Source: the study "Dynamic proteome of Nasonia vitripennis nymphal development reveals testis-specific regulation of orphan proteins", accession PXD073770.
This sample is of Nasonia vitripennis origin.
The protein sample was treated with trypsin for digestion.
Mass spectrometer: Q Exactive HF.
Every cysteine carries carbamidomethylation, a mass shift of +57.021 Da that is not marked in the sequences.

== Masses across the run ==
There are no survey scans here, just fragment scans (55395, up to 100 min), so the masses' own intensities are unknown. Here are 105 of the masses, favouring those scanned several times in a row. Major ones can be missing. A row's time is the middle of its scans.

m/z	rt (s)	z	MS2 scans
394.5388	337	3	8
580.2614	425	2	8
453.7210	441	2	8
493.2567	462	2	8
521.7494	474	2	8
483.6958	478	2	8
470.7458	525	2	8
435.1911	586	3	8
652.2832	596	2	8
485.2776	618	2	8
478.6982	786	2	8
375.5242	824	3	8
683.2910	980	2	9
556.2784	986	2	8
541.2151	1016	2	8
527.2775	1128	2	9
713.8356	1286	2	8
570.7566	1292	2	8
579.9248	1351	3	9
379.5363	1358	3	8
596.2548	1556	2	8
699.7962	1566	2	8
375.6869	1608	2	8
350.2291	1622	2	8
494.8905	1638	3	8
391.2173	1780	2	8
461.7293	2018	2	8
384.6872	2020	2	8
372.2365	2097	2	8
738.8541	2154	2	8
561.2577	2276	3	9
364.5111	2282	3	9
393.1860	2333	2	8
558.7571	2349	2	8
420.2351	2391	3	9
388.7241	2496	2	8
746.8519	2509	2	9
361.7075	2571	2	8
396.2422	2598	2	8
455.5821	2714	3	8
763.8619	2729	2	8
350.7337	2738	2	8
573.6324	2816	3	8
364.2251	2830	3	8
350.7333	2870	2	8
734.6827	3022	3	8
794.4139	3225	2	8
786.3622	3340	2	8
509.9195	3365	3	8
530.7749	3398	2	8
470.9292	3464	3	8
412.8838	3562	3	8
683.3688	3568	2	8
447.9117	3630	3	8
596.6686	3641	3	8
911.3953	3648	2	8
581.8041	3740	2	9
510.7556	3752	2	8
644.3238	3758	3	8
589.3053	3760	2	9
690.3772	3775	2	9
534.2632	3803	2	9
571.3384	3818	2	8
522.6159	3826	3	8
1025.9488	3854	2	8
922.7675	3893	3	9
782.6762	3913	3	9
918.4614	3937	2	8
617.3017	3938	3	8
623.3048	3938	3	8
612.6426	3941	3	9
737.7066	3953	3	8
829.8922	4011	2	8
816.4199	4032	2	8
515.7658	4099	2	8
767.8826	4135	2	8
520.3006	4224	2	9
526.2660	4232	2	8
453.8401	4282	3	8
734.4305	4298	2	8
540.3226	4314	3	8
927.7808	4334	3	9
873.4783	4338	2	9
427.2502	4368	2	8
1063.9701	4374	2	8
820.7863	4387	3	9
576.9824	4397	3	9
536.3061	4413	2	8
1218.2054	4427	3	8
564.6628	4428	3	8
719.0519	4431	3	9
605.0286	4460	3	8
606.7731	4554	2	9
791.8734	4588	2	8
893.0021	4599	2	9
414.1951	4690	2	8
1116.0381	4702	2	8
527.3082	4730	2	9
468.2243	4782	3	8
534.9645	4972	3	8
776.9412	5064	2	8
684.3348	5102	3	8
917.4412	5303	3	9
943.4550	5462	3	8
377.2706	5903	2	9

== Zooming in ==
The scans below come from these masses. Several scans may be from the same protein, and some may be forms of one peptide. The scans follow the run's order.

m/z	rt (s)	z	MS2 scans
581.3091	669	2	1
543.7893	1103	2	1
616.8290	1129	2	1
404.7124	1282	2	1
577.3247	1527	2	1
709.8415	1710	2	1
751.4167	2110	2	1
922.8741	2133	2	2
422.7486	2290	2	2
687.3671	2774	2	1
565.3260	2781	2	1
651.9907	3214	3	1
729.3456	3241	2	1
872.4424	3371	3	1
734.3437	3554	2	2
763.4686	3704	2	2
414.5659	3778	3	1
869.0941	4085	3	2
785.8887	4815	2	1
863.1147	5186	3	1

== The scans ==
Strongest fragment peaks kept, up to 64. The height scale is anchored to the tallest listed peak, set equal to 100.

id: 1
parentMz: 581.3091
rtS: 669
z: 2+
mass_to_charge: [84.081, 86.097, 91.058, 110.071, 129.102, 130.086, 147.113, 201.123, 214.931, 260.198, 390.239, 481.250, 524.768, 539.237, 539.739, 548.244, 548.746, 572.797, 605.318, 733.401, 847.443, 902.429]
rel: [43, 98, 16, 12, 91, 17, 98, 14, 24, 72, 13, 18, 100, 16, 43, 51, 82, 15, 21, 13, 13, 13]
First choice: ISNNKTDELK (confidence 0.99)
Fragment matches:
| m/z | ion |
|---|---|
| 84.081 | immonium K-17 |
| 86.097 | immonium L/I |
| 129.102 | y1-18 |
| 130.086 | y1-17 |
| 147.113 | y1 |
| 201.123 | b2 |
| 260.198 | y2 |
| 481.250 | y8^2 |
| 524.768 | y9^2 |
| 572.797 | parent-17^2 |
| 605.318 | y5 |
| 733.401 | y6 |
| 847.443 | y7 |
| 902.429 | b8 |

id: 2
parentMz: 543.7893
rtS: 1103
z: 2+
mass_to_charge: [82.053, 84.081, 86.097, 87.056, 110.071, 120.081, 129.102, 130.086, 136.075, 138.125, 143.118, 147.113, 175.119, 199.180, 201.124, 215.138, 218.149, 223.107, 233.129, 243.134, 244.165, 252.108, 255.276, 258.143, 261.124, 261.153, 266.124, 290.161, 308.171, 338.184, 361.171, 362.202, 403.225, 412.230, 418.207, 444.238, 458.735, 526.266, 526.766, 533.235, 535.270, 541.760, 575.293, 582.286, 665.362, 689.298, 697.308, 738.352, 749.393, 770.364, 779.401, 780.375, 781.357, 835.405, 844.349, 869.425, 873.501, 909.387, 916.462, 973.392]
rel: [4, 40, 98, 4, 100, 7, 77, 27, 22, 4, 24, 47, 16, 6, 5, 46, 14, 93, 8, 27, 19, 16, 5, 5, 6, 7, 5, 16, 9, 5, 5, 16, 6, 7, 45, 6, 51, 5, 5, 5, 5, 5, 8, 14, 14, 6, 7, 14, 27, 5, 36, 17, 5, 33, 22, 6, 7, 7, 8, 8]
First choice: GIHNYVNAAK (confidence 0.99)
Fragment matches:
| m/z | ion |
|---|---|
| 84.081 | immonium K-17 |
| 86.097 | immonium L/I |
| 87.056 | immonium N |
| 110.071 | immonium H |
| 129.102 | y1-18 |
| 130.086 | y1-17 |
| 136.075 | immonium Y |
| 143.118 | a2 |
| 147.113 | y1 |
| 201.124 | y2-17 |
| 218.149 | y2 |
| 252.108 | internal HN |
| 290.161 | b3-18 |
| 308.171 | b3 |
| 403.225 | y4 |
| 458.735 | y8^2 |
| 535.270 | parent-17^2 |
| 665.362 | y6 |
| 779.401 | y7 |
| 780.375 | b7-18 |
| 781.357 | b7-17 |
| 869.425 | b8 |
| 916.462 | y8 |
Likely co-fragmented peptide: IEM[+15.9949]DGYTNK, 2+, precursor 543.74. Ions: b2 243.134, y2 261.153, y3 362.202, y5 582.286, y7 844.349, y8 973.392

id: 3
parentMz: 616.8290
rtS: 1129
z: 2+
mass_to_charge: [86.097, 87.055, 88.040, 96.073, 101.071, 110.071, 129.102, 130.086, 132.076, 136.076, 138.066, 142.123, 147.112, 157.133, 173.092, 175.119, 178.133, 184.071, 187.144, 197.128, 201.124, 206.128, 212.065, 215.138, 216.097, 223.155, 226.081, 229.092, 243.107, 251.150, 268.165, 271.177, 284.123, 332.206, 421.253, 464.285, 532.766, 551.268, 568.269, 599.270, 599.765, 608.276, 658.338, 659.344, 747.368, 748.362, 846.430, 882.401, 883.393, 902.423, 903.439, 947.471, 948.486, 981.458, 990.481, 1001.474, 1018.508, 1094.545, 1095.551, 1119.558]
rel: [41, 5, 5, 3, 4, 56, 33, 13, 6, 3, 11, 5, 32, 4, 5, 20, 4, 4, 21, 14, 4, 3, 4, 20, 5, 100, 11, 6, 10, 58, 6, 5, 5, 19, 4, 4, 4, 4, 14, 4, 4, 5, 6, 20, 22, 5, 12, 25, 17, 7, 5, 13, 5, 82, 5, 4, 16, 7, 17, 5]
First choice: ITATVNTQEQK (confidence 0.99)
Fragment matches:
| m/z | ion |
|---|---|
| 86.097 | immonium L/I |
| 87.055 | immonium N |
| 101.071 | immonium Q |
| 129.102 | y1-18 |
| 130.086 | y1-17 |
| 147.112 | y1 |
| 187.144 | a2 |
| 197.128 | b2-18 |
| 215.138 | b2 |
| 268.165 | b3-18 |
| 747.368 | y6 |
| 846.430 | y7 |
| 947.471 | y8 |
| 1001.474 | y9-17 |
| 1018.508 | y9 |
| 1119.558 | y10 |

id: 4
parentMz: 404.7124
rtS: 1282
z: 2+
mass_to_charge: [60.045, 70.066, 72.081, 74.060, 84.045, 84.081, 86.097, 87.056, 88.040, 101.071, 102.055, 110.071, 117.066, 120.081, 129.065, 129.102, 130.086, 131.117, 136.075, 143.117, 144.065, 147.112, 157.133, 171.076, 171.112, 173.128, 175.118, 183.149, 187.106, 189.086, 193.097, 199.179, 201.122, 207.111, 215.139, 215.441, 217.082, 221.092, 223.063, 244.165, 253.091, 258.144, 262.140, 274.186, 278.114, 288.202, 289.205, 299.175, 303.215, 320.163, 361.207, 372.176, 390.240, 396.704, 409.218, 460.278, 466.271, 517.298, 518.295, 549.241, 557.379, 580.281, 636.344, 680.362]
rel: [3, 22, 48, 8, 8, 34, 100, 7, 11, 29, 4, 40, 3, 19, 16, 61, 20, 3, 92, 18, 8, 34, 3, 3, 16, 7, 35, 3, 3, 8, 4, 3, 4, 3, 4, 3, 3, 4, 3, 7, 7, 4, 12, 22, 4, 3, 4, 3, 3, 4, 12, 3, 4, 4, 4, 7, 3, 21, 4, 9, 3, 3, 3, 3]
First choice: GAYGVVDK (confidence 0.99)
Fragment matches:
| m/z | ion |
|---|---|
| 72.081 | immonium V |
| 84.081 | immonium K-17 |
| 88.040 | immonium D |
| 101.071 | a2 |
| 129.065 | b2 |
| 129.102 | y1-18 |
| 130.086 | y1-17 |
| 136.075 | immonium Y |
| 147.112 | y1 |
| 262.140 | y2 |
| 320.163 | internal YGV |
| 361.207 | y3 |
| 460.278 | y4 |
| 517.298 | y5 |
| 680.362 | y6 |

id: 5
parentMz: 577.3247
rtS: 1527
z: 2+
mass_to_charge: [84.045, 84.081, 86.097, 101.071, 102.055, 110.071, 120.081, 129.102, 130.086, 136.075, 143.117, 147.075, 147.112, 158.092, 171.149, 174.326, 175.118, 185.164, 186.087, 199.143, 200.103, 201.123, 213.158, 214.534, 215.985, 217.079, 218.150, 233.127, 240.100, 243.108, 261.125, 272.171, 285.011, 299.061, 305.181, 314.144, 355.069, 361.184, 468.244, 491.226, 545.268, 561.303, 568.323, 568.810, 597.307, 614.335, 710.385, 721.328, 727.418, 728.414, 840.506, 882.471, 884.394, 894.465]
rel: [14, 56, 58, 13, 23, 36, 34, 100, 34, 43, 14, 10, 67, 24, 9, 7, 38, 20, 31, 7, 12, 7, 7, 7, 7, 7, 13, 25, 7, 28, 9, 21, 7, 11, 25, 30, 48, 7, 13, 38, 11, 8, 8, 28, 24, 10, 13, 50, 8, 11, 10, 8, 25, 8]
First choice: NAGAILGERPR (confidence 0.99)
Fragment matches:
| m/z | ion |
|---|---|
| 84.045 | immonium E-18 |
| 86.097 | immonium L/I |
| 102.055 | immonium E |
| 158.092 | a2 |
| 175.118 | y1 |
| 186.087 | b2 |
| 200.103 | internal AGA |
| 243.108 | b3 |
| 272.171 | y2 |
| 314.144 | b4 |
| 568.323 | parent-18^2 |
| 568.810 | parent-17^2 |
| 597.307 | y5-17 |
| 614.335 | y5 |
| 710.385 | y6-17 |
| 727.418 | y6 |
| 840.506 | y7 |
| 882.471 | b9 |

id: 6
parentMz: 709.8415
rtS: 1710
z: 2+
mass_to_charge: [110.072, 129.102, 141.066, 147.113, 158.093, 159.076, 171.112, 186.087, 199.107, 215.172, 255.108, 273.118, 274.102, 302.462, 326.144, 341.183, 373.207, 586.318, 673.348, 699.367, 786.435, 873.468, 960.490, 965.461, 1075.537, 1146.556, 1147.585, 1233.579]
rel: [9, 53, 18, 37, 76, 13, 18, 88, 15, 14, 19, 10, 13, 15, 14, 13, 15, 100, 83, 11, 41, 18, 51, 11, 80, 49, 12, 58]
First choice: NASADSSLSPDQVK (confidence 0.99)
Fragment matches:
| m/z | ion |
|---|---|
| 129.102 | y1-18 |
| 141.066 | internal AS-18 |
| 147.113 | y1 |
| 158.093 | a2 |
| 159.076 | internal AS |
| 186.087 | b2 |
| 255.108 | b3-18 |
| 273.118 | b3 |
| 274.102 | internal SAD |
| 326.144 | b4-18 |
| 586.318 | y5 |
| 673.348 | y6 |
| 786.435 | y7 |
| 873.468 | y8 |
| 960.490 | y9 |
| 1075.537 | y10 |
| 1146.556 | y11 |
| 1233.579 | y12 |

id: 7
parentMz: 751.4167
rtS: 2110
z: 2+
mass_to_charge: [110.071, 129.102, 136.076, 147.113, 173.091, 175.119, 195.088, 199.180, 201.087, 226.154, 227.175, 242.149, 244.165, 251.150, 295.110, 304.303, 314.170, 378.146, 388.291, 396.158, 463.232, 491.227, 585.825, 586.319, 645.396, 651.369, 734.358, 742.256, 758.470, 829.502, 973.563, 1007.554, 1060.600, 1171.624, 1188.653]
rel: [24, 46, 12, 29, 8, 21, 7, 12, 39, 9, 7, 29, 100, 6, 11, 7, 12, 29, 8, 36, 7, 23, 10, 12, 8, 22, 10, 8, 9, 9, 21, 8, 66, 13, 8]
First choice: AEIQSGSALGAELKK (confidence 0.99)
Fragment matches:
| m/z | ion |
|---|---|
| 129.102 | y1-18 |
| 147.113 | y1 |
| 173.091 | a2 |
| 201.087 | b2 |
| 242.149 | internal ALG |
| 314.170 | b3 |
| 388.291 | y3 |
| 585.825 | y12-18^2 |
| 586.319 | y12-17^2 |
| 645.396 | y6 |
| 651.369 | y13^2 |
| 758.470 | y7 |
| 829.502 | y8 |
| 973.563 | y10 |
| 1060.600 | y11 |
| 1171.624 | y12-17 |
| 1188.653 | y12 |

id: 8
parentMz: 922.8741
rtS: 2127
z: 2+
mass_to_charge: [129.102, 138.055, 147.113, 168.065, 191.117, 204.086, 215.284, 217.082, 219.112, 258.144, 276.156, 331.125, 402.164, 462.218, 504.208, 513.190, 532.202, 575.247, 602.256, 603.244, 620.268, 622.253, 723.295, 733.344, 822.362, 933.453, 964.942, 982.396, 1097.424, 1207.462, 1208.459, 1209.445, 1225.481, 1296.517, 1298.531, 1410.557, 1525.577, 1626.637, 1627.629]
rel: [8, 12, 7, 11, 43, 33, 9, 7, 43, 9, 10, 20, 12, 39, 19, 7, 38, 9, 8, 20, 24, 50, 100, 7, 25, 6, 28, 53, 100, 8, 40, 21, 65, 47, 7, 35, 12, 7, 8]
First choice: AFTDNAQDCVTCGEEK (confidence 0.99)
Fragment matches:
| m/z | ion |
|---|---|
| 129.102 | y1-18 |
| 147.113 | y1 |
| 191.117 | a2 |
| 217.082 | internal TD |
| 219.112 | b2 |
| 258.144 | y2-18 |
| 276.156 | y2 |
| 331.125 | internal TDN |
| 402.164 | internal TDNA |
| 462.218 | y4 |
| 532.202 | b5-17 |
| 602.256 | b6-18 |
| 603.244 | b6-17 |
| 620.268 | b6 |
| 622.253 | y5 |
| 723.295 | y6 |
| 822.362 | y7 |
| 982.396 | y8 |
| 1097.424 | y9 |
| 1207.462 | y10-18 |
| 1208.459 | y10-17 |
| 1225.481 | y10 |
| 1296.517 | y11 |
| 1410.557 | y12 |
| 1525.577 | y13 |
| 1626.637 | y14 |
| 1627.629 | y14 M+1 |

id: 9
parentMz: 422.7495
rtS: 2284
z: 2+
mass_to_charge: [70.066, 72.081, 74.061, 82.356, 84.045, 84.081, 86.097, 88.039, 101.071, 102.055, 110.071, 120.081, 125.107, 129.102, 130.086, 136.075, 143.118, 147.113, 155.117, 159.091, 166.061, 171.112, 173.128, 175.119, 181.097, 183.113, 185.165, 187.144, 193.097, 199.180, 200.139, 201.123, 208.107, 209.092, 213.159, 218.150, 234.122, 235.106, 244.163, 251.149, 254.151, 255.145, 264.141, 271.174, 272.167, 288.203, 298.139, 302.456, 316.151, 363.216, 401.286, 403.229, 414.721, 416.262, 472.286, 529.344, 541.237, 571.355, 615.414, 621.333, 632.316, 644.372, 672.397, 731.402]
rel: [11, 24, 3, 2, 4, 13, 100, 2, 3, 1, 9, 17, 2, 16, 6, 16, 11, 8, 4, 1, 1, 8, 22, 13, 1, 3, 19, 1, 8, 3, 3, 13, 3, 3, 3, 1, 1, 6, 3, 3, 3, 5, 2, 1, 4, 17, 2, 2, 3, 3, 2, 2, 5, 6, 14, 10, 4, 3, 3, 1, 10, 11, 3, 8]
First choice: LSDLQLR (confidence 0.99)
Fragment matches:
| m/z | ion |
|---|---|
| 84.045 | immonium Q-17 |
| 86.097 | immonium L/I |
| 88.039 | immonium D |
| 101.071 | immonium Q |
| 173.128 | a2 |
| 175.119 | y1 |
| 183.113 | b2-18 |
| 201.123 | b2 |
| 271.174 | y2-17 |
| 288.203 | y2 |
| 298.139 | b3-18 |
| 316.151 | b3 |
| 416.262 | y3 |
| 529.344 | y4 |
| 644.372 | y5 |
| 731.402 | y6 |

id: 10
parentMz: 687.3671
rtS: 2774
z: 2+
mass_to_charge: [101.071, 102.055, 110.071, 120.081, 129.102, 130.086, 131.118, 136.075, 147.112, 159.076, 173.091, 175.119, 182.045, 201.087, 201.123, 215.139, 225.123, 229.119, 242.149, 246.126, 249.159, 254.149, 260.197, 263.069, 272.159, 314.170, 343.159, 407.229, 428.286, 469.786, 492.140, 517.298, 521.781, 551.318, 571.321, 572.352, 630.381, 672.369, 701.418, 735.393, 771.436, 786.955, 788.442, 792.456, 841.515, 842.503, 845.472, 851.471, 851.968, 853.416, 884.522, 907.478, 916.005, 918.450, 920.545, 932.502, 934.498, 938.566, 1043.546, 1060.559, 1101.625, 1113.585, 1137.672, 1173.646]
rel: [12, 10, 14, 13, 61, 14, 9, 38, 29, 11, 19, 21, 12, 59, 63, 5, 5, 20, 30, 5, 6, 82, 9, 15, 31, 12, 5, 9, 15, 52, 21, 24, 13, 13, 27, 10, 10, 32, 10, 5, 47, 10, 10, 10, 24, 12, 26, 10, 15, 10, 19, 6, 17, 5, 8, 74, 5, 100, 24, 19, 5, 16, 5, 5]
Compared with scan 7, this peptide measures about 128.10 Da lighter. The peaks in common include that scan's b2, b3 and y1. Shifted by that mass: scan 7's y3 to 260.197 (y2 here), y6 to 517.298 (y5 here), y7 to 630.381 (y6 here), y8 to 701.418 (y7 here), y10 to 845.472 (y9 here).
First choice: AEIQSGSALGAELK (confidence 0.99)
Fragment matches:
| m/z | ion |
|---|---|
| 101.071 | immonium Q |
| 102.055 | immonium E |
| 129.102 | y1-18 |
| 130.086 | y1-17 |
| 147.112 | y1 |
| 173.091 | a2 |
| 201.087 | b2 |
| 242.149 | internal ALG |
| 260.197 | y2 |
| 314.170 | b3 |
| 517.298 | y5 |
| 521.781 | y11-18^2 |
| 630.381 | y6 |
| 701.418 | y7 |
| 788.442 | y8 |
| 845.472 | y9 |
| 932.502 | y10 |
| 1060.559 | y11 |
| 1173.646 | y12 |
Likely co-fragmented peptide: GTLYPPLKDIQK, 2+, precursor 686.90. Ions: b2 159.076, b3 272.159, y7 841.515, y8 938.566, y9 1101.625

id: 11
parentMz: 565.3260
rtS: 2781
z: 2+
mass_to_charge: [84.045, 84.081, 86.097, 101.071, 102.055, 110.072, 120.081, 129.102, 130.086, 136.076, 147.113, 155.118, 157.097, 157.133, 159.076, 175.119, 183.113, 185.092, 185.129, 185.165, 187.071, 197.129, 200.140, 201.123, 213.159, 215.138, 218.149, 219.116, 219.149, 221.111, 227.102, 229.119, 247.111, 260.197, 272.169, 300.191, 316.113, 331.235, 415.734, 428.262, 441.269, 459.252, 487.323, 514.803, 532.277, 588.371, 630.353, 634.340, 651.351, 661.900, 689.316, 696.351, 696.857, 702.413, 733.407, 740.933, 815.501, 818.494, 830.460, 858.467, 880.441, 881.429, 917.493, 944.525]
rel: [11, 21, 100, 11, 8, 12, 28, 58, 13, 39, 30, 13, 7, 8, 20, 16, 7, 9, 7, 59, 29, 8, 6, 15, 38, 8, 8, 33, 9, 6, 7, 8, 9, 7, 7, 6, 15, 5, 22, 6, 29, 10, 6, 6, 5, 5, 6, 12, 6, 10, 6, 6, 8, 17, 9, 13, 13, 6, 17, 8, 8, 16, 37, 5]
First choice: IVSPVDTTGLK (confidence 0.99)
Fragment matches:
| m/z | ion |
|---|---|
| 84.081 | immonium K-17 |
| 86.097 | immonium L/I |
| 129.102 | y1-18 |
| 130.086 | y1-17 |
| 147.113 | y1 |
| 185.165 | a2 |
| 213.159 | b2 |
| 260.197 | y2 |
| 300.191 | b3 |
| 415.734 | y8^2 |
| 459.252 | y9^2 |
| 634.340 | y6 |
| 733.407 | y7 |
| 830.460 | y8 |
| 917.493 | y9 |

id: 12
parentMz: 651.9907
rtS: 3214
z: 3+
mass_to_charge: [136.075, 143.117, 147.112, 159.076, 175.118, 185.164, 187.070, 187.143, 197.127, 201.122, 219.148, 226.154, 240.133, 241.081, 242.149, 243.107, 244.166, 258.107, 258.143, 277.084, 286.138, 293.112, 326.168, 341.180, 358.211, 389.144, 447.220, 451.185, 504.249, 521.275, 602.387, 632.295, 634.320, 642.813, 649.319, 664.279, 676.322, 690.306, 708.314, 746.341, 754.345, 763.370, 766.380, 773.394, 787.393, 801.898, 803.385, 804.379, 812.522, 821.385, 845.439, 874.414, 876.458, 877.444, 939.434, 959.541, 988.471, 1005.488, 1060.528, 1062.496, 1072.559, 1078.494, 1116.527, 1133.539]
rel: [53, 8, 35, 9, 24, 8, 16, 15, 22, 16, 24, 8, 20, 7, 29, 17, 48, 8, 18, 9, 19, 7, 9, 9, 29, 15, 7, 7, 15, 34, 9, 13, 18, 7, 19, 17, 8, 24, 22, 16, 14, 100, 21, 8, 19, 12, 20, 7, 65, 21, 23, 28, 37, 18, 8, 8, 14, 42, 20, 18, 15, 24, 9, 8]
First choice: EKYESALQEINQYNPK (confidence 0.99)
Fragment matches:
| m/z | ion |
|---|---|
| 136.075 | immonium Y |
| 147.112 | y1 |
| 159.076 | internal SA |
| 226.154 | y2-18 |
| 240.133 | b2-18 |
| 242.149 | internal LQ |
| 243.107 | internal NQ |
| 244.166 | y2 |
| 258.107 | internal QE |
| 258.143 | b2 |
| 293.112 | internal YE |
| 341.180 | y3-17 |
| 358.211 | y3 |
| 504.249 | y4-17 |
| 521.275 | y4 |
| 632.295 | y5-17 |
| 649.319 | y5 |
| 690.306 | b6-18 |
| 708.314 | b6 |
| 746.341 | y6-17 |
| 763.370 | y6 |
| 803.385 | b7-18 |
| 804.379 | b7-17 |
| 821.385 | b7 |
| 876.458 | y7 |
| 988.471 | y8-17 |
| 1005.488 | y8 |
| 1078.494 | b9 |
| 1116.527 | y9-17 |
| 1133.539 | y9 |

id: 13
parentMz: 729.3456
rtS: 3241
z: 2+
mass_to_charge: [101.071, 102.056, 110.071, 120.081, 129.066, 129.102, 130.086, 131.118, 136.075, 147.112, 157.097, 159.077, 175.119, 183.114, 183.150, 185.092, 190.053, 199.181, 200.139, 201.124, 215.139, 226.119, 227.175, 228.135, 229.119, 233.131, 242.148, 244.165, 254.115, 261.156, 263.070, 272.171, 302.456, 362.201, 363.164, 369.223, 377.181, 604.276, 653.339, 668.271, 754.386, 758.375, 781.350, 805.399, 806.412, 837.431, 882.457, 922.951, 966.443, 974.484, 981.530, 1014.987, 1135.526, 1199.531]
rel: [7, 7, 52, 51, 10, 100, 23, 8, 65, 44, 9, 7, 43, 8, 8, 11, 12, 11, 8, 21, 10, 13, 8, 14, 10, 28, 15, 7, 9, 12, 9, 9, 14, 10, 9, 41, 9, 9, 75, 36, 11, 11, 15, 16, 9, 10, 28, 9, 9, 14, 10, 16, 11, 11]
First choice: no confident match

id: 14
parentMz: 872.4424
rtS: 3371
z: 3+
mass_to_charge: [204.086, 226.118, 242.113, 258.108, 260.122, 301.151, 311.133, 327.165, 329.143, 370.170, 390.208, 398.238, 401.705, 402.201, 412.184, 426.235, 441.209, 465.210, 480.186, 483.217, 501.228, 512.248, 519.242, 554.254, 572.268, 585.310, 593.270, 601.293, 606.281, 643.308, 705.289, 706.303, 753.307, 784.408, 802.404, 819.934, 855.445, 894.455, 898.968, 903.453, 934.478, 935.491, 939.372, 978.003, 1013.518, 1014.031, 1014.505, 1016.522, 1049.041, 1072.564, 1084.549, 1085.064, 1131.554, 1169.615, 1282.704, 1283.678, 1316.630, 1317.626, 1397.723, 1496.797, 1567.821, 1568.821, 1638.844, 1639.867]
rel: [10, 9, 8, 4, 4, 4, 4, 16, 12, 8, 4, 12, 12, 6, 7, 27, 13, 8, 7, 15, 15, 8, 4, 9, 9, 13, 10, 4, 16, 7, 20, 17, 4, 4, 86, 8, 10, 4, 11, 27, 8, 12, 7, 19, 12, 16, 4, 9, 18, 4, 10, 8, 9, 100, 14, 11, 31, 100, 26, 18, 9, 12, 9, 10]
First choice: TASSTAAASASAAAVDIPHTSSGLTIEK (confidence 0.99)
Fragment matches:
| m/z | ion |
|---|---|
| 242.113 | b3-18 |
| 260.122 | b3 |
| 301.151 | internal AAAS |
| 329.143 | b4-18 |
| 501.228 | b6-18 |
| 519.242 | b6 |
| 572.268 | b7-18 |
| 585.310 | y11^2 |
| 643.308 | b8-18 |
| 784.408 | y15^2 |
| 819.934 | y16^2 |
| 855.445 | y17^2 |
| 898.968 | y18^2 |
| 934.478 | y19^2 |
| 935.491 | y9 |
| 978.003 | y20^2 |
| 1013.518 | y21^2 |
| 1049.041 | y22^2 |
| 1072.564 | y10 |
| 1084.549 | y23^2 |
| 1169.615 | y11 |
| 1282.704 | y12 |
| 1397.723 | y13 |
| 1496.797 | y14 |
| 1567.821 | y15 |
| 1568.821 | y15 M+1 |
| 1638.844 | y16 |
Likely co-fragmented peptide: FM[+15.9949]GQLCGEECEQDLTPVSESAGR, 3+, precursor 872.71. Ions: y4 390.208, b4 480.186, b5 593.270, y6 606.281, b6 753.307, y8 802.404, y9 903.453, y11 1131.554

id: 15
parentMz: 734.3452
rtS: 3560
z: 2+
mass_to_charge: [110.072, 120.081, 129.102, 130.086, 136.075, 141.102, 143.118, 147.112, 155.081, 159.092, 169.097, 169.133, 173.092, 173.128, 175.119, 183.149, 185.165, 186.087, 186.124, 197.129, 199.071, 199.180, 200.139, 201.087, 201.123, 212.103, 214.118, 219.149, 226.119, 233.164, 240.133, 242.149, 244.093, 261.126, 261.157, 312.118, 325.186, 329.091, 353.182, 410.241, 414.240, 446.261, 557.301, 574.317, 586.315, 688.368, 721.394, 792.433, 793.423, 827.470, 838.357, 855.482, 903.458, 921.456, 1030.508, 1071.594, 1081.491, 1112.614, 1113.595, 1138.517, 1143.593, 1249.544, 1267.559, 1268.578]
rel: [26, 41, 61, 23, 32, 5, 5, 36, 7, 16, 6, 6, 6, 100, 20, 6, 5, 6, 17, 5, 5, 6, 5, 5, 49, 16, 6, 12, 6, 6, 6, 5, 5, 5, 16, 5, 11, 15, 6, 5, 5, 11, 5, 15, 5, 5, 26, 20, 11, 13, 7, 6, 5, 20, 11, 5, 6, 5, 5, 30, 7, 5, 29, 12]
First choice: SIEGCEAFQDALK (confidence 0.99)
Fragment matches:
| m/z | ion |
|---|---|
| 120.081 | immonium F |
| 129.102 | y1-18 |
| 130.086 | y1-17 |
| 147.112 | y1 |
| 173.092 | internal EA-28 |
| 173.128 | a2 |
| 201.087 | internal EA |
| 201.123 | b2 |
| 244.093 | internal QD |
| 446.261 | y4 |
| 557.301 | y5-17 |
| 574.317 | y5 |
| 721.394 | y6 |
| 792.433 | y7 |
| 903.458 | y8-18 |
| 921.456 | y8 |
| 1081.491 | y9 |
| 1138.517 | y10 |
| 1249.544 | y11-18 |
| 1267.559 | y11 |

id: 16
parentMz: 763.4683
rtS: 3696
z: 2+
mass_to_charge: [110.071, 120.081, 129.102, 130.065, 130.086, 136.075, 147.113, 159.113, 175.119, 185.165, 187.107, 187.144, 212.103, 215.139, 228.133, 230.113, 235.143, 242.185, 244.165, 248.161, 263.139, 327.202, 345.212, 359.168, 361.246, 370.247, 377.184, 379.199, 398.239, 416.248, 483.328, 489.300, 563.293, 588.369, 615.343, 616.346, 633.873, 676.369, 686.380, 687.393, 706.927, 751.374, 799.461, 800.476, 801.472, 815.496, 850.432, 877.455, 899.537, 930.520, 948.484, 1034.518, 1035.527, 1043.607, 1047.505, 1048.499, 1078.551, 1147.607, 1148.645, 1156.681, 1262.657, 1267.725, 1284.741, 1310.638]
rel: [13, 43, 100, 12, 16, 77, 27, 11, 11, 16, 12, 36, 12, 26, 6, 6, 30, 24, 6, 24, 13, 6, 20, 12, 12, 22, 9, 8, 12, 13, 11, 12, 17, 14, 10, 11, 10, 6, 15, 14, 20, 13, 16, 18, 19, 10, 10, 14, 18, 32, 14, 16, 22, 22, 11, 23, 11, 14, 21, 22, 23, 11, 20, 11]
First choice: IKQLLDQVVQITK (confidence 0.99)
Fragment matches:
| m/z | ion |
|---|---|
| 129.102 | y1-18 |
| 130.086 | y1-17 |
| 147.113 | y1 |
| 242.185 | b2 |
| 248.161 | y2 |
| 327.202 | internal QVV |
| 361.246 | y3 |
| 370.247 | b3 |
| 483.328 | b4 |
| 489.300 | y4 |
| 588.369 | y5 |
| 633.873 | y11-18^2 |
| 706.927 | y12^2 |
| 815.496 | y7 |
| 930.520 | y8 |
| 1043.607 | y9 |
| 1148.645 | b10-17 |
| 1156.681 | y10 |
| 1267.725 | y11-17 |
| 1284.741 | y11 |
Likely co-fragmented peptide: FTQTFVLAAQAPTK, 2+, precursor 761.92. Ions: y3 345.212, y4 416.248, y6 615.343, y7 686.380, y8 799.461

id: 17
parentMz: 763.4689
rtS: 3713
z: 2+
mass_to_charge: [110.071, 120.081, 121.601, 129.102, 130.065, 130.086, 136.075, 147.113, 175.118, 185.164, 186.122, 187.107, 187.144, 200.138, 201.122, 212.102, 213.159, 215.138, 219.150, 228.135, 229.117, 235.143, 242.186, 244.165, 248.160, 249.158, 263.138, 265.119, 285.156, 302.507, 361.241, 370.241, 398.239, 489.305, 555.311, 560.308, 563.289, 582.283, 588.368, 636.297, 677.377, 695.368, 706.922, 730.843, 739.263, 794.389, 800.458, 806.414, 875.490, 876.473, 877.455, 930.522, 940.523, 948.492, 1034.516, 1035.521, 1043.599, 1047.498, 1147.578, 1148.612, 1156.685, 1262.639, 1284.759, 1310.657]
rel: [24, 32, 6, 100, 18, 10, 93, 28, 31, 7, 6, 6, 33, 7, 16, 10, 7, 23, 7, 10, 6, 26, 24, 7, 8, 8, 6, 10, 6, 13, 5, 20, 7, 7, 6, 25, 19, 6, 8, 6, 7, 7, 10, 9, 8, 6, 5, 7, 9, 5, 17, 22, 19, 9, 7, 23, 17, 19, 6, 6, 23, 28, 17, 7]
The same precursor as scan 16 and at about the same time. The peaks in common include scan 16's y3, y4, y5, y8, y9, y10, y11 and y12^2.
First choice: IKQLLDQVVQITK (confidence 0.99)
Fragment matches:
| m/z | ion |
|---|---|
| 129.102 | y1-18 |
| 130.086 | y1-17 |
| 147.113 | y1 |
| 242.186 | b2 |
| 248.160 | y2 |
| 361.241 | y3 |
| 370.241 | b3 |
| 489.305 | y4 |
| 588.368 | y5 |
| 706.922 | y12^2 |
| 930.522 | y8 |
| 1043.599 | y9 |
| 1156.685 | y10 |
| 1284.759 | y11 |

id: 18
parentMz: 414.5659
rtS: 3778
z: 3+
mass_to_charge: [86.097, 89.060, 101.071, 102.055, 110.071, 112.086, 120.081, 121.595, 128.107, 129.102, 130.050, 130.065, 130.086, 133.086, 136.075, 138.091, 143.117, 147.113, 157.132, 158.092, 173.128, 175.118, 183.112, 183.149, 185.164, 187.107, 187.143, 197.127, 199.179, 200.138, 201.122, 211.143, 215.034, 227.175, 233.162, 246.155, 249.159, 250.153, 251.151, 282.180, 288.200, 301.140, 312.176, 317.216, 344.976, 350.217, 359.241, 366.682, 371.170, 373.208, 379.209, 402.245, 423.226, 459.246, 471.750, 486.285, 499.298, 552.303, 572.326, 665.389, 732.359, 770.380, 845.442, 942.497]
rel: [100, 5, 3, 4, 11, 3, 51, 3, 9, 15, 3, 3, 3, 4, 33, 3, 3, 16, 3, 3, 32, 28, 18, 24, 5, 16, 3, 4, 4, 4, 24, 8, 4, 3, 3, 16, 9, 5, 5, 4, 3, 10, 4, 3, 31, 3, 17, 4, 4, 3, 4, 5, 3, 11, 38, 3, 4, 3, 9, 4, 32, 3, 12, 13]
First choice: VTVPLCIFHR (confidence 0.99)
Fragment matches:
| m/z | ion |
|---|---|
| 86.097 | immonium L/I |
| 110.071 | immonium H |
| 112.086 | immonium R-17 |
| 120.081 | immonium F |
| 158.092 | y1-17 |
| 173.128 | a2 |
| 175.118 | y1 |
| 183.112 | b2-18 |
| 183.149 | internal PL-28 |
| 197.127 | internal VP |
| 201.122 | b2 |
| 211.143 | internal PL |
| 282.180 | b3-18 |
| 312.176 | y2 |
| 366.682 | y5^2 |
| 371.170 | internal PLC |
| 423.226 | y6^2 |
| 459.246 | y3 |
| 471.750 | y7^2 |
| 572.326 | y4 |
| 732.359 | y5 |
| 845.442 | y6 |
| 942.497 | y7 |

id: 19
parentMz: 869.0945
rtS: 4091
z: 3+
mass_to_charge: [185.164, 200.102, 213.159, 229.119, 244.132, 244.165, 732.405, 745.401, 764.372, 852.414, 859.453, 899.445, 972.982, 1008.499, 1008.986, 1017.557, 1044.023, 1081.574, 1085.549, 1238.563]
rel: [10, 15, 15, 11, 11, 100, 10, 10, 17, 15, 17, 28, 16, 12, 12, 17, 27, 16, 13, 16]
First choice: TAAQM[+15.9949]AAFVGNHNCVATINNFIPK (confidence 0.90)
Fragment matches:
| m/z | ion |
|---|---|
| 200.102 | internal AQ |
| 244.132 | b3 |
| 244.165 | y2 |
| 732.405 | y6 |
| 764.372 | y13^2 |
| 899.445 | y16^2 |
| 972.982 | y17^2 |
| 1008.499 | y18^2 |
| 1017.557 | y9 |
| 1044.023 | y19^2 |

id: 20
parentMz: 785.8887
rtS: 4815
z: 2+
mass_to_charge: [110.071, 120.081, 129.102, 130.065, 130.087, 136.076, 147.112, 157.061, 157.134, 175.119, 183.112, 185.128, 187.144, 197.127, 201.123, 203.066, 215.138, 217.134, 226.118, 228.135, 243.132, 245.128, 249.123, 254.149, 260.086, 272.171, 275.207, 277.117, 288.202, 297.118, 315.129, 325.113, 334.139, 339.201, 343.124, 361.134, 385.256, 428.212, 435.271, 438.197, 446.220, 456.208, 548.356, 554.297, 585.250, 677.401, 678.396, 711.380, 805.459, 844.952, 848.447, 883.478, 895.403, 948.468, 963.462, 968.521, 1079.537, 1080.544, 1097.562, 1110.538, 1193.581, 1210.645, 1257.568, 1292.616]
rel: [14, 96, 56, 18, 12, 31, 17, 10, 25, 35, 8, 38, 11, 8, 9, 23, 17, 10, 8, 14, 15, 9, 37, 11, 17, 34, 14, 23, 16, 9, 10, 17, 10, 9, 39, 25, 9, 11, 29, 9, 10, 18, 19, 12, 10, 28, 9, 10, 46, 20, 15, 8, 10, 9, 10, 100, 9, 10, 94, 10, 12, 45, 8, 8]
First choice: SDGTLEYQELFLR (confidence 0.99)
Fragment matches:
| m/z | ion |
|---|---|
| 120.081 | immonium F |
| 136.076 | immonium Y |
| 175.119 | y1 |
| 187.144 | internal TL-28 |
| 197.127 | internal TL-18 |
| 203.066 | b2 |
| 215.138 | internal TL |
| 243.132 | internal LE |
| 260.086 | b3 |
| 288.202 | y2 |
| 343.124 | b4-18 |
| 361.134 | b4 |
| 435.271 | y3 |
| 456.208 | b5-18 |
| 548.356 | y4 |
| 585.250 | b6-18 |
| 677.401 | y5 |
| 805.459 | y6 |
| 968.521 | y7 |
| 1080.544 | y8-17 |
| 1097.562 | y8 |
| 1210.645 | y9 |

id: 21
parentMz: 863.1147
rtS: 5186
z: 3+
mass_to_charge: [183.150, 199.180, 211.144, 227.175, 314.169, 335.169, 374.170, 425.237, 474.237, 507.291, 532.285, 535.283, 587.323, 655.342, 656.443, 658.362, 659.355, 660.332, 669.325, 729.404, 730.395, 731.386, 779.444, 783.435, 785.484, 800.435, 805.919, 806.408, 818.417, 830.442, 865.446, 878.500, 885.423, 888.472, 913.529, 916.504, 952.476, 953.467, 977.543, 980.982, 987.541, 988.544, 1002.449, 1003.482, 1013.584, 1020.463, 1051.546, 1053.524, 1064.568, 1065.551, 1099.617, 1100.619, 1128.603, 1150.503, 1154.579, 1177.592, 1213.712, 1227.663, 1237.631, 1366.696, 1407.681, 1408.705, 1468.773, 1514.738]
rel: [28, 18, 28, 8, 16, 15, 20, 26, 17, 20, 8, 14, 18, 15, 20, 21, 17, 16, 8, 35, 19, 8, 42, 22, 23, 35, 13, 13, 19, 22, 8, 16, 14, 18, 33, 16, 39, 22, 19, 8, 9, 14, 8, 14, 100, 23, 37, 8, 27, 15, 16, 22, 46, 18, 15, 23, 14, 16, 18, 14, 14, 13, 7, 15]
First choice: QM[+15.9949]VATLASSDPPSAISVIAAAINGQR as its M+3 isotope (confidence 0.90)
Fragment matches:
| m/z | ion |
|---|---|
| 474.237 | y4 |
| 587.323 | y5 |
| 658.362 | y6 |
| 660.332 | b6 |
| 729.404 | y7 |
| 731.386 | b7 |
| 800.435 | y8 |
| 818.417 | b8 |
| 913.529 | y9 |
| 1002.449 | b10-18 |
| 1020.463 | b10 |
| 1053.524 | b11-64 |
| 1099.617 | y11 |
| 1100.619 | y11 M+1 |

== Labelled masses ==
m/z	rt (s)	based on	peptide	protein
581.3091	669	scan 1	ISNNKTDELK	MYND-type domain-containing protein (A0A7M7G8F1)
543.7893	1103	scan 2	GIHNYVNAAK	Adenylate kinase (A0A7M7GCY1)
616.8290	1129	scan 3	ITATVNTQEQK	mitogen-activated protein kinase kinase (A0A7M7QY60)
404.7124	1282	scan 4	GAYGVVDK	mitogen-activated protein kinase kinase (A0A7M7QY60)
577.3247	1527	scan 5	NAGAILGERPR	Uncharacterized protein (A0A7M7QWB8)
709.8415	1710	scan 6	NASADSSLSPDQVK	Protein kinase C and casein kinase substrate in neurons protein 2 (A0A7M7QVH3)
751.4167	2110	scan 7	AEIQSGSALGAELKK	Adenylate kinase (A0A7M7GCY1)
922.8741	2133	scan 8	AFTDNAQDCVTCGEEK	MYND-type domain-containing protein (A0A7M7G8F1)
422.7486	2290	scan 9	LSDLQLR	GOLD domain-containing protein (A0A7M7LJH2)
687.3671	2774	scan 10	AEIQSGSALGAELK	Adenylate kinase (A0A7M7GCY1)
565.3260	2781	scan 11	IVSPVDTTGLK	Prostaglandin E synthase 2 (A0A7M7GCQ7)
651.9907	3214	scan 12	EKYESALQEINQYNPK	Protein kinase C and casein kinase substrate in neurons protein 2 (A0A7M7QVH3)
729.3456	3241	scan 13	unknown	-
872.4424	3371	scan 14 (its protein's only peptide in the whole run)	TASSTAAASASAAAVDIPHTSSGLTIEK	Longitudinals lacking protein (A0A7M7QGM3) (rests on one peptide)
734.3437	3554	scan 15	SIEGCEAFQDALK	Prostaglandin E synthase 2 (A0A7M7GCQ7)
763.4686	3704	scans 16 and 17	IKQLLDQVVQITK	GOLD domain-containing protein (A0A7M7LJH2)
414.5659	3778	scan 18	VTVPLCIFHR	Uncharacterized protein (A0A7M7QWB8)
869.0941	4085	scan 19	TAAQM[+15.9949]AAFVGNHNCVATINNFIPK	MYND-type domain-containing protein (A0A7M7G8F1)
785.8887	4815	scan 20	SDGTLEYQELFLR	MYND-type domain-containing protein (A0A7M7G8F1)
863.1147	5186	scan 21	QM[+15.9949]VATLASSDPPSAISVIAAAINGQR as its M+3 isotope	MYND-type domain-containing protein (A0A7M7G8F1)

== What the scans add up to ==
- Scans 1, 8, 19, 20 and 21: 5 peptides of MYND-type domain-containing protein (100122719, A0A7M7G8F1). These scans cover residues 18-27, 113-136, 277-289 and 305-346 of its 411 residues.
- Scans 2, 7 and 10: 3 peptides of Adenylate kinase (100123971, A0A7M7GCY1). These scans cover residues 56-70 and 209-218 of its 249 residues.
- Scans 3 and 4: 2 peptides of mitogen-activated protein kinase kinase (100120952, A0A7M7QY60). These scans cover residues 59-66 and 81-91 of its 338 residues.
- Scans 5 and 18: 2 peptides of Uncharacterized protein (A0A7M7QWB8). These scans cover residues 345-355 and 835-844 of its 864 residues.
- Scans 6 and 12: 2 peptides of Protein kinase C and casein kinase substrate in neurons protein 2 (100121912, A0A7M7QVH3). These scans cover residues 173-186 and 204-219 of its 483 residues.
- Scans 9, 16 and 17: 2 peptides of GOLD domain-containing protein (A0A7M7LJH2). These scans cover residues 143-162 of its 217 residues.
- Scans 11 and 15: 2 peptides of Prostaglandin E synthase 2 (A0A7M7GCQ7). These scans cover residues 141-151 and 397-409 of its 435 residues.